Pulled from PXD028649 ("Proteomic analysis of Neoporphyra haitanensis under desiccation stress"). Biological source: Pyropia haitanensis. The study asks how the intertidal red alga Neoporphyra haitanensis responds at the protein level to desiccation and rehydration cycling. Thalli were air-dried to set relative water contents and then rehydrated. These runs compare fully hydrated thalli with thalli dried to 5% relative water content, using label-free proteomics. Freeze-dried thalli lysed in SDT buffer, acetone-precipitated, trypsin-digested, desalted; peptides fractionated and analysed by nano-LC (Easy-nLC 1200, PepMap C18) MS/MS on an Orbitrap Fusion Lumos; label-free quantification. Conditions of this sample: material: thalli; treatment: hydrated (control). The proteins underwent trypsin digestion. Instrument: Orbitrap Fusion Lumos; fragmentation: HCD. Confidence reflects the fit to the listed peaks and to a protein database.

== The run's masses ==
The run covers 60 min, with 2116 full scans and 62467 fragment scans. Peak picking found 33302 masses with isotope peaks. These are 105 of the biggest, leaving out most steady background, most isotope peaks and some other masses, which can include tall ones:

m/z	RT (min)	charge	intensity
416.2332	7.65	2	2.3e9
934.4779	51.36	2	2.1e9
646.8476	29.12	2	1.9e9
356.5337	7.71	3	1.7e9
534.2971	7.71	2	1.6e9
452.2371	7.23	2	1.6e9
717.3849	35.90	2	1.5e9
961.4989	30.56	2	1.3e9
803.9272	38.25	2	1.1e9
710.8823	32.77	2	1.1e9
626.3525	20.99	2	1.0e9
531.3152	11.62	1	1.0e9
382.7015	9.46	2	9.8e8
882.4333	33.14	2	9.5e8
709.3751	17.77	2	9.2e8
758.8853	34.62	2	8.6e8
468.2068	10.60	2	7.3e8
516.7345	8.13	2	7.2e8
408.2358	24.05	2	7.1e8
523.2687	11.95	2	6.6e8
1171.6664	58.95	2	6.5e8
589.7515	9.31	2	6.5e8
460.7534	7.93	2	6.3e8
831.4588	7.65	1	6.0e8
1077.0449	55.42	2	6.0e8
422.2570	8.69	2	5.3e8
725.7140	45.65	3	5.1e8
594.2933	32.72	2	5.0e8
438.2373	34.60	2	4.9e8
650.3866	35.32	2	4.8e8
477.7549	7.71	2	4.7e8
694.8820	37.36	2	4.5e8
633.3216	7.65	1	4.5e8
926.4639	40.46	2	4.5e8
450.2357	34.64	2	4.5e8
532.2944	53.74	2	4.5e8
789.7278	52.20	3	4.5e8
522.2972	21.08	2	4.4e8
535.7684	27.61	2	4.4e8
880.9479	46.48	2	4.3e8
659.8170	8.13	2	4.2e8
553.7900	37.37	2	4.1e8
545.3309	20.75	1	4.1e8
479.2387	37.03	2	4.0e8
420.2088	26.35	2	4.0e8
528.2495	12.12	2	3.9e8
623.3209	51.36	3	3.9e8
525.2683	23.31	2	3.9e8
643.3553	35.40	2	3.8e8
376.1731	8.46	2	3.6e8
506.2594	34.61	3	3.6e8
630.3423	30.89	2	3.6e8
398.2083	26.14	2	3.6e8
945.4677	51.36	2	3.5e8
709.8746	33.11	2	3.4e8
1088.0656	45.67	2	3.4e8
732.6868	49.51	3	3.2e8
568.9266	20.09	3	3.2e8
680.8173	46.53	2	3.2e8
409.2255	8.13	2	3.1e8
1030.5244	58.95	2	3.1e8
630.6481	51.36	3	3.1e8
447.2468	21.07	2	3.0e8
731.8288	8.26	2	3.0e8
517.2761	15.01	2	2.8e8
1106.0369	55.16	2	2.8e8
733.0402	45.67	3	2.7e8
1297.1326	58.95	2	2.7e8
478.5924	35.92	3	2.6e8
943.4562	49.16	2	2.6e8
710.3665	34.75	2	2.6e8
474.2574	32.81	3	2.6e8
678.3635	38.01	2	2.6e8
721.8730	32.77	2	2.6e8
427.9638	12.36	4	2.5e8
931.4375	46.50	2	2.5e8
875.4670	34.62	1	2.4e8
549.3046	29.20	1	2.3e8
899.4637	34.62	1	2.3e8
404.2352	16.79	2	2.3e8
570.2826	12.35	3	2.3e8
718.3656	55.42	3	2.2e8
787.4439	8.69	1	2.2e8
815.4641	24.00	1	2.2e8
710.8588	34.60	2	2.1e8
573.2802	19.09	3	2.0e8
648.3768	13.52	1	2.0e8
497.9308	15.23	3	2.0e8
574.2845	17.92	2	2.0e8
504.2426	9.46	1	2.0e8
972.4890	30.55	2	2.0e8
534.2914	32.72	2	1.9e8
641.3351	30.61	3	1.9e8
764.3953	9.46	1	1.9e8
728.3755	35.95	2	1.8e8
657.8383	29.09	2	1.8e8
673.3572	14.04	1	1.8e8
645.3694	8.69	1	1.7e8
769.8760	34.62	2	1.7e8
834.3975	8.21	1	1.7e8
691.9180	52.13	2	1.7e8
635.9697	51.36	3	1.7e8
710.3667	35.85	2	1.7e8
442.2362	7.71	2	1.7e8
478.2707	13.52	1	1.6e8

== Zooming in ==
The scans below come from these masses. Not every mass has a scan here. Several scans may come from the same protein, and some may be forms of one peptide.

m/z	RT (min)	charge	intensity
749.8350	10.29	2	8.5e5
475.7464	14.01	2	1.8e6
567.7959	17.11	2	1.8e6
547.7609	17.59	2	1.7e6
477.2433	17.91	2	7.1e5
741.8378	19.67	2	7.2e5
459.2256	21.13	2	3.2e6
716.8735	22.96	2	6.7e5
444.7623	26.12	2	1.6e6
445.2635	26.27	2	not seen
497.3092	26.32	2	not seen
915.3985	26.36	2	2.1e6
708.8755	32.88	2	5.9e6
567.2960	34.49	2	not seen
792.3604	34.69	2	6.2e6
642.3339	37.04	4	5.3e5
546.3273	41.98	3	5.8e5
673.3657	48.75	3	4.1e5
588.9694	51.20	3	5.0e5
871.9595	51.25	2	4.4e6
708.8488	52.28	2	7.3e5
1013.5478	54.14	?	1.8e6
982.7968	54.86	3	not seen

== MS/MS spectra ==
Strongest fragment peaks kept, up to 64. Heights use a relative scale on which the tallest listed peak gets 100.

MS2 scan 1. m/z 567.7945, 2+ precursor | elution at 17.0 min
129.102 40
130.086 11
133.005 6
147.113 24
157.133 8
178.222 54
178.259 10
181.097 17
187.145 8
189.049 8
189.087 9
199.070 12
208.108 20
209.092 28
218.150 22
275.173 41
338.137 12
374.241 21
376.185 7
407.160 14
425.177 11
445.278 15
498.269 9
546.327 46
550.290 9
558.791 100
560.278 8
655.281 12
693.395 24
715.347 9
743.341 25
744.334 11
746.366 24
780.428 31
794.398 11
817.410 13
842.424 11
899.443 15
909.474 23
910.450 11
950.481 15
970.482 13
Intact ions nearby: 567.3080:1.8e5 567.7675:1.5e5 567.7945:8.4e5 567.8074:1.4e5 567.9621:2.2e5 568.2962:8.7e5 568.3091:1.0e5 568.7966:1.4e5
Peak annotations: y1 +K (147.113), y2 +A (218.150), y3 +G (275.173), y4 +V (374.241), y5 +A (445.278), y6 +T (546.327), y7 +F (693.395), y8 +S (780.428), y9 +E (909.474), y1-H2O (129.102), y1-NH3 (130.086), b2-H2O (208.108), b2-NH3 (209.092), b3-NH3 (338.137), b7-H2O (743.341), precursor-H2O²⁺ (558.791)
Possible identities: {"QPESFTAVGAK": "99%"}

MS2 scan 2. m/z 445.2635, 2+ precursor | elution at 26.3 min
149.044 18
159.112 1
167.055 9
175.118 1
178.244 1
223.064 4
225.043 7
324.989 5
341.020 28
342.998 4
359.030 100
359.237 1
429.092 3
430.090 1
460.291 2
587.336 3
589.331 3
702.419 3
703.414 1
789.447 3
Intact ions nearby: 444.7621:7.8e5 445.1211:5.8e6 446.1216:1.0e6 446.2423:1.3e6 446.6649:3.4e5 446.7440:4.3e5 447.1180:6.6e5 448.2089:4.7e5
Peak annotations: y1 +R (175.118), y3 +IA (359.237), y4 +T (460.291), y5 +E (589.331), y6 +L (702.419), y7 +S (789.447), a2 (159.112)
Possible identities: {"VSLETIAR with an M+1 precursor": "90%"}

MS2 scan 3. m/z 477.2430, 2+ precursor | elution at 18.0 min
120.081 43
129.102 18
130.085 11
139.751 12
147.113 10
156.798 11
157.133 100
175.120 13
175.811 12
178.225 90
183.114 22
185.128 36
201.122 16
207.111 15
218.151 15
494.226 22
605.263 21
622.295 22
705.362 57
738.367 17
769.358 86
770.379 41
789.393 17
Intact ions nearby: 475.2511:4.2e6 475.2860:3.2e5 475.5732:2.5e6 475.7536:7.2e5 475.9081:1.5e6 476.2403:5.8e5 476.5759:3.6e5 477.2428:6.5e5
Peak annotations: y1 +K (147.113), y2 +A (218.151), y4 +M(+15.99)E (494.226), y5 +Q (622.295), y6 +F (769.358), b2 +AL (185.128), y1-H2O (129.102), y1-NH3 (130.085), y2-NH3 (201.122), y5-NH3 (605.263), y6-CH4SO (705.362), a2 (157.133), imm. F (120.081)
Possible identities: {"ALFQM(+15.99)EAK": "95%"}

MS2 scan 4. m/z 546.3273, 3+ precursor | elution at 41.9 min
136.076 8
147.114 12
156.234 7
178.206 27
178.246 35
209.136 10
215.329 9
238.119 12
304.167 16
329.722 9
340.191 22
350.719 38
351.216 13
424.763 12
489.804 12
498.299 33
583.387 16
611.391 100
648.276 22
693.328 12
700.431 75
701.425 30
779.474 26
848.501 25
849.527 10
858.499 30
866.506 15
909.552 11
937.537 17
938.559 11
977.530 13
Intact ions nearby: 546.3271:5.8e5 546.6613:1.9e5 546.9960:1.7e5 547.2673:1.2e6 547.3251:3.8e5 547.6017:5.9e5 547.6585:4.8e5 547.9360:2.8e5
Peak annotations: y1 +K (147.114), y6 (700.431), y6²⁺ (350.719), y8 +SA (858.499), b4 (498.299), b5 +L (611.391), b7 +PA (779.474), b8 +S (866.506), b9 +A (937.537), b8-H2O (848.501), b8-H2O²⁺ (424.763), a9 (909.552), int(ELP) (340.191)
Possible identities: {"IRVELPASAPELITK": "90%"}

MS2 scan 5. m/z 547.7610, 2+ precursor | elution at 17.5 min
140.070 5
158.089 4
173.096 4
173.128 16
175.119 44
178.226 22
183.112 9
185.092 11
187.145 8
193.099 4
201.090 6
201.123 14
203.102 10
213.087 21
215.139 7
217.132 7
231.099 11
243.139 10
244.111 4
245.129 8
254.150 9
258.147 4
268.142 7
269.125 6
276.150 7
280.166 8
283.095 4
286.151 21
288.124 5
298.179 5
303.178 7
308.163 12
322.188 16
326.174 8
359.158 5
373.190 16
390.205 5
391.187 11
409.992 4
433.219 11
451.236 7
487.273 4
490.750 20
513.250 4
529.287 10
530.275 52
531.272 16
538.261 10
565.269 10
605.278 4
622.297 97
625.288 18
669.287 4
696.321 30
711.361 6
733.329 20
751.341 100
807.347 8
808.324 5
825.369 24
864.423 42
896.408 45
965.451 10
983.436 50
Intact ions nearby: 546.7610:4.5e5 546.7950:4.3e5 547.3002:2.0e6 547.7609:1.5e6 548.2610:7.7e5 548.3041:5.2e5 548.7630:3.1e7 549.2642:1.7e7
Peak annotations: y1 +R (175.119), y2 +F (322.188), y3 +E (451.236), y4 +N (565.269), y5 +G (622.297), y6 +E (751.341), y7 +I (864.423), y8 +T (965.451), b2 +ET (231.099), y1-NH3 (158.089), y3-H2O (433.219), y5-NH3 (605.278), y6-H2O (733.329), b2-H2O (213.087), b3-H2O (326.174), a2 (203.102), int(TI-CO) (187.145), int(TI) (215.139)
Possible identities: {"ETIEGNEFR": "99%"}

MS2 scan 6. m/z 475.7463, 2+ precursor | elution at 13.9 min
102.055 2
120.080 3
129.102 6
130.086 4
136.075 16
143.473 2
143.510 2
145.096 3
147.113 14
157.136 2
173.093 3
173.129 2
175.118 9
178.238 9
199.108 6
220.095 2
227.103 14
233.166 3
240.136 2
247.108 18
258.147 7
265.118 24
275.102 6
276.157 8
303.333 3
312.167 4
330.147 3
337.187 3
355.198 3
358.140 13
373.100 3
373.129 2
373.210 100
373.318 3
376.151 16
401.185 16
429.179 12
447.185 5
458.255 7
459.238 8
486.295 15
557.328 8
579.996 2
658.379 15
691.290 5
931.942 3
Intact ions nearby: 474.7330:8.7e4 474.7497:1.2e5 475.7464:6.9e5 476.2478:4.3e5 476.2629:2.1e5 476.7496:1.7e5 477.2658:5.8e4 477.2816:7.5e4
Peak annotations: y1 +K (147.113), y2 +E (276.157), y3 +P (373.210), y4 +I (486.295), y5 +A (557.328), y6 +T (658.379), y1-H2O (129.102), y1-NH3 (130.086), y2-H2O (258.147), y3-H2O (355.198), b2-H2O (275.102), b3-H2O (376.151), b4-H2O (447.185), a1 (102.055), a2 (265.118), int(TA-CO) (145.096), int(TA) (173.093), int(PE-CO) (199.108), int(PE) (227.103), imm. Y (136.075)
Possible identities: {"EYTAIPEK": "99%"}

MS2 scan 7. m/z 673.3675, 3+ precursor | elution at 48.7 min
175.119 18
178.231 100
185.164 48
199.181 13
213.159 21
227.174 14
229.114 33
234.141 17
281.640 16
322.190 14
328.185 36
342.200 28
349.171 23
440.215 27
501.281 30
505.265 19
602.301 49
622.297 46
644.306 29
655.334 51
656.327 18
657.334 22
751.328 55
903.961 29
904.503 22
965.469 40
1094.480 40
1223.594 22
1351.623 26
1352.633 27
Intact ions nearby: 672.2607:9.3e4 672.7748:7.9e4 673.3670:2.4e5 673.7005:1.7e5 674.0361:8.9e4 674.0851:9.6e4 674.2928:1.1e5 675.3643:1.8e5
Relative to scan 5, this peptide measures about 923.57 Da heavier. Shared peaks include that scan's y1, y2, y5, y6 and y8.
Peak annotations: y1 +R (175.119), y2 +F (322.190), y5 +GNE (622.297), y6 +E (751.328), y8 +TI (965.469), y11 +EKE (1351.623), b2 +LV (213.159), b3 +D (328.185), a2 (185.164), int(DLL) (342.200), y11 13C (1352.633)
Possible identities: {"LVDLLIEKETIEGNEFR": "95%"}

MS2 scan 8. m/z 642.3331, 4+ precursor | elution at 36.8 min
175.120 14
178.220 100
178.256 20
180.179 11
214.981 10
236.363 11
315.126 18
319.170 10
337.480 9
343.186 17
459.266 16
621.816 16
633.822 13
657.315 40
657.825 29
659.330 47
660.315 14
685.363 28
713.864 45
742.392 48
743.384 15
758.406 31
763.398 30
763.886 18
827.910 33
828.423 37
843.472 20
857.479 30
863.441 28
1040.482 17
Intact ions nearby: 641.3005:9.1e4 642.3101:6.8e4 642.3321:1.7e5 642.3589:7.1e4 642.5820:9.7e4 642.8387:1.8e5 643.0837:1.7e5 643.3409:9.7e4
Peak annotations: y1 +R (175.120), y4 +LGN (459.266), y6 +PE (685.363), y6²⁺ (343.186), y7 +G (742.392), b11²⁺ (657.315), b12²⁺ +I (713.864), b13²⁺ +V (763.398), b14²⁺ +E (827.910), b15²⁺ +A (863.441)
Possible identities: {"RVDLYENNHTAIVEAVGPELGNR": "90%"}

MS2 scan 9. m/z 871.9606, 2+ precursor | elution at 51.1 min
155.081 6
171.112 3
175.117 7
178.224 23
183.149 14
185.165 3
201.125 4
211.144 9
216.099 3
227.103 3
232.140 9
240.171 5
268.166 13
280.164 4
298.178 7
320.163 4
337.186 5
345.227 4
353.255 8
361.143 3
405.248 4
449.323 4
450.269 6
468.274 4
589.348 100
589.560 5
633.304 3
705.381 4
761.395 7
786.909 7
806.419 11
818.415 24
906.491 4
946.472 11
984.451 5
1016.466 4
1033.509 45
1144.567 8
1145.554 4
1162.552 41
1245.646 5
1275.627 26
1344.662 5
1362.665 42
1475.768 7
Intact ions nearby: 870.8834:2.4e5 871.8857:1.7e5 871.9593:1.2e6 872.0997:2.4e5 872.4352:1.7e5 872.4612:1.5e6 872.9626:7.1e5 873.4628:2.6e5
Peak annotations: y1 +R (175.117), y2 +G (232.140), y3 +L (345.227), y5 +PF (589.348), y7 +GD (761.395), y8 +G (818.415), y9 +Q (946.472), y10 +S (1033.509), y11 +E (1162.552), y12 +L (1275.627), y13 +S (1362.665), y14 +L (1475.768), y15²⁺ +P (786.909), b2 +IG (171.112), b3 +P (268.166), b5 +LS (468.274), y10-NH3 (1016.466), y13-H2O (1344.662), y16-H2O²⁺ (806.419), b5-H2O (450.269), a3 (240.171), int(GP) (155.081), int(PL-CO) (183.149), int(LS) (201.125), int(PL) (211.144), int(SQ) (216.099), int(PLS-H2O) (280.164), int(PLS) (298.178)
Possible identities: {"IGPLSLESQGGDPFLGR": "99%"}

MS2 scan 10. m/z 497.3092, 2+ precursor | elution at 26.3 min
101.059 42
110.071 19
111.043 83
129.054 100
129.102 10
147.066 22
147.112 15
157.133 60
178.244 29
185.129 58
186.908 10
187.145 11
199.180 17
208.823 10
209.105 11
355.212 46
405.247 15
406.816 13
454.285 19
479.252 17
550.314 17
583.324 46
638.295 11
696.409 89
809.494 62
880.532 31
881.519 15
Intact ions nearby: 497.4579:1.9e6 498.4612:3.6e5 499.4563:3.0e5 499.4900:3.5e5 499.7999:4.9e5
Peak annotations: y1 +K (147.112), y3 +HA (355.212), y4 +V (454.285), y5 +E (583.324), y6 +L (696.409), y7 +I (809.494), y7²⁺ (405.247), y8 +A (880.532), b2 +LA (185.129), y1-H2O (129.102), a2 (157.133), int(HA) (209.105), imm. H (110.071)
Possible identities: {"LAILEVHAK": "99%"}

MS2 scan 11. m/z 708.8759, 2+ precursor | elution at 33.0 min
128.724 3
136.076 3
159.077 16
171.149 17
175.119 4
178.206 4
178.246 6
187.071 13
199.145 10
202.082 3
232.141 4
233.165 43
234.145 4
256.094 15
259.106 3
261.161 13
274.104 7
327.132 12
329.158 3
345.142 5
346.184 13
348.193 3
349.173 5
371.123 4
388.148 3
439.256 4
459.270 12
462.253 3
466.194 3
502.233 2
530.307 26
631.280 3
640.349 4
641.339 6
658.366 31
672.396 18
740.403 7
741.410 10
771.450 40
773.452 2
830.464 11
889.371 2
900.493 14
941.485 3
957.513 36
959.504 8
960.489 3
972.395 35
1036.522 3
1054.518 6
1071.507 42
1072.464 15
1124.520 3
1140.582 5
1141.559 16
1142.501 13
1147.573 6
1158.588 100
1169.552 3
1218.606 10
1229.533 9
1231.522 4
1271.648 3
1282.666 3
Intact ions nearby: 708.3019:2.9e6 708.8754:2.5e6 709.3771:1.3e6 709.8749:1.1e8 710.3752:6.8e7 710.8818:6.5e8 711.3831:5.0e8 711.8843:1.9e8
Peak annotations: y2 +SK (234.145), y3 +D (349.173), y4 +I (462.253), y6 +PL (672.396), y7 +T (773.452), y8 +G (830.464), y9 +E (959.504), y11 +GM (1147.573), y12 +A (1218.606), b2 +VV (199.145), y9-H2O (941.485), a2 (171.149)
Possible identities: {"VVAGMEGTPLIDSK": "90%"}
Looks chimeric with: FLSNGELQAINGR (2+, m/z 709.88): y1 (175.119), y2 (232.141), b2 (261.161), y3 (346.184), b3 (348.193), y4 (459.270), y5 (530.307), y6 (658.366), y7 (771.450), y8 (900.493), y9 (957.513), y11 (1158.588)

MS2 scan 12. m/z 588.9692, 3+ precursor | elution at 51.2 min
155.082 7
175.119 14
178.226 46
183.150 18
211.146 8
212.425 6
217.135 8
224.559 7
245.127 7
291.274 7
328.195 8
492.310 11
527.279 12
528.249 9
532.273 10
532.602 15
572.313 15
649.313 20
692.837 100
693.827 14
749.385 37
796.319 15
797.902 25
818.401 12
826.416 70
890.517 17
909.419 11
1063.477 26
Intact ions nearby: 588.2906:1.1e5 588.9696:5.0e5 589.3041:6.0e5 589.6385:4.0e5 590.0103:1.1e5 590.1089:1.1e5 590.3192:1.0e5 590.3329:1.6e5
Peak annotations: y1 +R (175.119), y8 (818.401), y12²⁺ (649.313), y13²⁺ +S (692.837), y14²⁺ +L (749.385), y15²⁺ +P (797.902), y15³⁺ (532.273), y16²⁺ +G (826.416), y3-NH3 (328.195), y5-NH3 (572.313), int(GP) (155.082), int(PL-CO) (183.150), int(PL) (211.146)
Possible identities: {"IGPLSLESQGGDPFLGR with a sodium ion in place of a proton (+21.982 Da) (unlocalised)": "35%"}

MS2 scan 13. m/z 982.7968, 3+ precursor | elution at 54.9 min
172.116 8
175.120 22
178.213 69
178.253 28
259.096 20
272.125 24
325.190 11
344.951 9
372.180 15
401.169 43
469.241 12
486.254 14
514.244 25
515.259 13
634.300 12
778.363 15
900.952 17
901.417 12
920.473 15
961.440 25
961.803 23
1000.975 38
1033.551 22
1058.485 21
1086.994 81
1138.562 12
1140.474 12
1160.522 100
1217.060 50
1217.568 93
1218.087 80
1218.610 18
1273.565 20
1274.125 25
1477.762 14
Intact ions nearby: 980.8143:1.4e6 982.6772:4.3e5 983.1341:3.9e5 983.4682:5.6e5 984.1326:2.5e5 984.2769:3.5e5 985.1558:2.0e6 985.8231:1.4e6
Peak annotations: y1 +R (175.120), y8 (920.473), y9 +L (1033.551), y19²⁺ (1000.975), y20²⁺ +D (1058.485), y21²⁺ +G (1086.994), y22²⁺ +F (1160.522), y23²⁺ +I (1217.060), b3 +AAE (272.125), b4 +E (401.169), b5 +I (514.244), a5 (486.254), int(EE) (259.096), int(EEI) (372.180), y23²⁺ 13C (1217.568)
Possible identities: {"AAEEIIFGDAEVTTGASNDLQQVTSMAR and a sodium ion in place of a proton (+21.982 Da), position not fixed by the fragments": "40%"}

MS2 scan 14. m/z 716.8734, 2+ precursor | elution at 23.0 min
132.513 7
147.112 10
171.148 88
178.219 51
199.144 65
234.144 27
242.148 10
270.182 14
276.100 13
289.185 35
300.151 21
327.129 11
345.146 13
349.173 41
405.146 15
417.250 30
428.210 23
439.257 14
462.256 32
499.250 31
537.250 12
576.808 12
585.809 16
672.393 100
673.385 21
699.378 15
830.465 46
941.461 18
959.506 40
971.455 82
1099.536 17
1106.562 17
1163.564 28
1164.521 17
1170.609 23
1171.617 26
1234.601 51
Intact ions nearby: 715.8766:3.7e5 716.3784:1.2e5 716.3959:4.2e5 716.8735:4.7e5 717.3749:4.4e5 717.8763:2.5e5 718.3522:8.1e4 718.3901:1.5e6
Compared with scan 11, this peptide measures about 15.99 Da heavier. Shared peaks include that scan's b2, y2, y3, y4, y6, y8 and y9. Shifted by that mass: that scan's y11 to 1163.564, y12 to 1234.601.
Peak annotations: y1 +K (147.112), y2 +S (234.144), y3 +D (349.173), y4 +I (462.256), y6 +PL (672.393), y8 +GT (830.465), y9 +E (959.506), y11 +GM(+15.99) (1163.564), y12 +A (1234.601), b2 +VV (199.144), b3 +A (270.182), y12-CH4SO (1170.609), a2 (171.148), int(AGM(+15.99)) (276.100), int(AGM(+15.99)E) (405.146), int(PLID) (439.257), y12-CH4SO 13C (1171.617)
Possible identities: {"VVAGM(+15.99)EGTPLIDSK": "99%"}

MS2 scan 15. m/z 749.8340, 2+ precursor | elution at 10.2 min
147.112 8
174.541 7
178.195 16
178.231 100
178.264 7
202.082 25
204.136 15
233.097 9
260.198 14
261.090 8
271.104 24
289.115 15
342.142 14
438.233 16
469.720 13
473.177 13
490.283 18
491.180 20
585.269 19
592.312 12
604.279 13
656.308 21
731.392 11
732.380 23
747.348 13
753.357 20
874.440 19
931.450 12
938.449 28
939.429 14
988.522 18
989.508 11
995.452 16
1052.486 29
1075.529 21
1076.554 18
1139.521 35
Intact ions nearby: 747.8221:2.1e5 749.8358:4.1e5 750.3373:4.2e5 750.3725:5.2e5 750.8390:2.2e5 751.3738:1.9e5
Peak annotations: y1 +K (147.112), y2 +G (204.136), y4 +SF (438.233), y5 +M(+15.99) (585.269), y6 +A (656.308), y9 +PGQ (938.449), y9²⁺ (469.720), y10 +G (995.452), y11 +G (1052.486), y12 +S (1139.521), b2 +SN (202.082), b3 +S (289.115), y6-CH4SO (592.312), y9-CH4SO (874.440), b3-H2O (271.104), b4-H2O (342.142)
Possible identities: {"SNSASGGPGQAM(+15.99)SFGK": "99%"}

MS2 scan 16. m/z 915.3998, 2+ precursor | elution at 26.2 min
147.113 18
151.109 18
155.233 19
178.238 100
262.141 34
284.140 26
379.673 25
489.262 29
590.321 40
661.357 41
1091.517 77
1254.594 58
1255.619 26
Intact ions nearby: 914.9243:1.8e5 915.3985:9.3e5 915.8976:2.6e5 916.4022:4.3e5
Peak annotations: y1 +K (147.113), y2 +D (262.141), y4 +NI (489.262), y5 +T (590.321), y6 +A (661.357), y10 (1091.517), y11 +Y (1254.594)
Possible identities: {"GMGGGSEYSDEVATNIDK": "90%"}

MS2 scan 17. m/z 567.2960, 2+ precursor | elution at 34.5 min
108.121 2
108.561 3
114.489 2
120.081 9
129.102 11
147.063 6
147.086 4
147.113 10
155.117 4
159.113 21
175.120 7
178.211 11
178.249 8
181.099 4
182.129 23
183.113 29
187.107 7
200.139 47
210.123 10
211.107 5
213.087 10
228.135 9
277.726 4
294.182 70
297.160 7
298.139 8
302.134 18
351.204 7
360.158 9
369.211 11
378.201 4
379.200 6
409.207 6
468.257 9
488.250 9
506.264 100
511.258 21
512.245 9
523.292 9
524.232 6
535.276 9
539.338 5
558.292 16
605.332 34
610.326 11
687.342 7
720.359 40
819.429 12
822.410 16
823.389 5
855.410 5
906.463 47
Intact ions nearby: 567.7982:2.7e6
Peak annotations: y1 +K (147.113), y2 +F (294.182), y3 +D (409.207), y4 +P (506.264), y5 +V (605.332), y6 +D (720.359), y7 +V (819.429), y8 +S (906.463), b2 +QV (228.135), y1-H2O (129.102), y4-H2O (488.250), b2-H2O (210.123), b2-NH3 (211.107), b3-H2O (297.160), b3-NH3 (298.139), b5-H2O (511.258), b6-H2O (610.326), b8-H2O (822.410), b8-NH3 (823.389), a2 (200.139), precursor-H2O²⁺ (558.292), int(VS-CO) (159.113), int(VS) (187.107), int(PD) (213.087), int(SVD) (302.134), int(PDF) (360.158), imm. F (120.081)
Possible identities: {"QVSVDVPDFK": "99%"}

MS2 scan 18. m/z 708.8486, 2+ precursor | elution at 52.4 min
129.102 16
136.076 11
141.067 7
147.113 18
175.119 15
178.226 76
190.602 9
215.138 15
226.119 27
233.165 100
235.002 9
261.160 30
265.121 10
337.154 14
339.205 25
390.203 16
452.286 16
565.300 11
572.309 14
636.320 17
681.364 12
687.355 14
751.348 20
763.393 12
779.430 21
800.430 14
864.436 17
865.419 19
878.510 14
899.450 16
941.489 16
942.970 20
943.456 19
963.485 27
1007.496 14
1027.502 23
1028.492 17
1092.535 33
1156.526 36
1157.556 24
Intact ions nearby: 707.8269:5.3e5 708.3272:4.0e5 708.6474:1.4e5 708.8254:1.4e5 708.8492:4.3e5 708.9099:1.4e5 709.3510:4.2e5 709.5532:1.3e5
Peak annotations: y1 +K (147.113), y5 (636.320), y6 +D (751.348), y7 +L (864.436), y8 +Y (1027.502), y9 +E (1156.526), b2 +FL (261.160), b3 +E (390.203), y1-H2O (129.102), y7-CH4SO (800.430), y9-CH4SO (1092.535), a2 (233.165), imm. Y (136.076)
Possible identities: {"FLEYLDM(+15.99)GWVK": "98%"}

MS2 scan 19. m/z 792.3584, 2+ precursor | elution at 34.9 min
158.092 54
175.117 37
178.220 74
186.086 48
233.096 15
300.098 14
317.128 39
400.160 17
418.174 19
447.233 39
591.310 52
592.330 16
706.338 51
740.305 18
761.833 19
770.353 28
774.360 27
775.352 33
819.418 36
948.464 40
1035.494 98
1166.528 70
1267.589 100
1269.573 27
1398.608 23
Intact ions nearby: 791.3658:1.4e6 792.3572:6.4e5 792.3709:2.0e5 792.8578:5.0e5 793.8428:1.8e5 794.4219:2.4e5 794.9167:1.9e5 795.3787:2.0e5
Peak annotations: y1 +R (175.117), y5 (591.310), y6 +D (706.338), y7 +I (819.418), y8 +E (948.464), y9 +S (1035.494), y10 +M (1166.528), y11 +T (1267.589), y12 +M (1398.608), b2 +NA (186.086), b3 +M (317.128), b4 +T (418.174), b3-NH3 (300.098), b4-H2O (400.160), a2 (158.092), int(MT) (233.096)
Possible identities: {"NAMTMSEIDTSIDR": "99%"}

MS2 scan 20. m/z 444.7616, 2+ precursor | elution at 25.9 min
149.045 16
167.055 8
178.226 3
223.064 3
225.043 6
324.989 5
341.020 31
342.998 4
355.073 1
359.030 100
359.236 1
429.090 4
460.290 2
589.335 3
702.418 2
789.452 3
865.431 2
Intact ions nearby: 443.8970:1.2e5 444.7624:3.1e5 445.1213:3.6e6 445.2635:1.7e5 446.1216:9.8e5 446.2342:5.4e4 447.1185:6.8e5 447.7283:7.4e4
Peak annotations: y4 (460.290), y5 +E (589.335), y6 +L (702.418), y7 +S (789.452)
Possible identities: {"VSLETIAR": "90%"}

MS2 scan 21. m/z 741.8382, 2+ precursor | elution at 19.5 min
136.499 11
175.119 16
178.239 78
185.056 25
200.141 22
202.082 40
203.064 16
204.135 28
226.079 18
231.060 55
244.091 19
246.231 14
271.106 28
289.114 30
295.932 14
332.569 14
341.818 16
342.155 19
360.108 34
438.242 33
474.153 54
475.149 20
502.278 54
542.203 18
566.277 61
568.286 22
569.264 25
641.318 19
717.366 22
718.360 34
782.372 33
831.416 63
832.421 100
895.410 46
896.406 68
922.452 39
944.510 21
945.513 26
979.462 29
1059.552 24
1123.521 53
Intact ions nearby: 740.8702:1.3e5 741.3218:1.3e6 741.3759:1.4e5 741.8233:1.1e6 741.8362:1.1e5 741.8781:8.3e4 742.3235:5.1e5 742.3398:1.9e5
Relative to scan 15, this peptide measures about 15.99 Da lighter. The peaks in common include that scan's b2, b3, y2 and y4. Shifted by that mass: that scan's y5 to 569.264, y9 to 922.452, y10 to 979.462, y12 to 1123.521.
Peak annotations: y2 +GK (204.135), y4 +SF (438.242), y5 +M (569.264), y9 (922.452), y10 +G (979.462), y12 +SG (1123.521), b2 +SN (202.082), b3 +S (289.114), b2-NH3 (185.056), b3-H2O (271.106)
Possible identities: {"SNSASGGPGQAMSFGK": "99%"}

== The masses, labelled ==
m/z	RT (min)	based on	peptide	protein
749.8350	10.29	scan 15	SNSASGGPGQAM(+15.99)SFGK	a variant or close relative of ftsH
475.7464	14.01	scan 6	EYTAIPEK	ftsH
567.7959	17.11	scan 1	QPESFTAVGAK	ftsH
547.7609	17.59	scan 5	ETIEGNEFR	ftsH
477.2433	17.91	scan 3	ALFQM(+15.99)EAK	ftsH
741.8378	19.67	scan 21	SNSASGGPGQAMSFGK	a variant or close relative of ftsH
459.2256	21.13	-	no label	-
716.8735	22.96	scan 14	VVAGM(+15.99)EGTPLIDSK	ftsH
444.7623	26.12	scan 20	VSLETIAR	ftsH
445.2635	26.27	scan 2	VSLETIAR with an M+1 precursor	ftsH
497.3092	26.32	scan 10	LAILEVHAK	ftsH
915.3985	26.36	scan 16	GMGGGSEYSDEVATNIDK	ftsH
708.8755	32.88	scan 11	VVAGMEGTPLIDSK	ftsH
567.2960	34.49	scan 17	QVSVDVPDFK	ftsH
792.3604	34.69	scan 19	NAMTMSEIDTSIDR	ftsH
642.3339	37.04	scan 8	RVDLYENNHTAIVEAVGPELGNR	ftsH
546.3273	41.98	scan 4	IRVELPASAPELITK	ftsH
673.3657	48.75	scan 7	LVDLLIEKETIEGNEFR	ftsH
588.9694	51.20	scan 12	IGPLSLESQGGDPFLGR + a sodium ion in place of a proton (+21.982 Da) (site open) (only a guess)	ftsH, if the peptide is right
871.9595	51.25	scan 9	IGPLSLESQGGDPFLGR	ftsH
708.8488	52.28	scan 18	FLEYLDM(+15.99)GWVK	ftsH
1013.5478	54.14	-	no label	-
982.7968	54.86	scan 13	AAEEIIFGDAEVTTGASNDLQQVTSMAR plus a sodium ion in place of a proton (+21.982 Da), site not determined (only a guess)	ftsH, if the peptide is right

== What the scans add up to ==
- Scans 1, 2, 3, 4, 5, 6, 7, 8, 9, 10, 11, 14, 15, 16, 17, 18, 19, 20 and 21: 16 peptides of ATP-dependent zinc metalloprotease FtsH (ftsH, Q1XDF9, Pyropia yezoensis) or of its close relatives. Scans 12 and 13 may belong here too.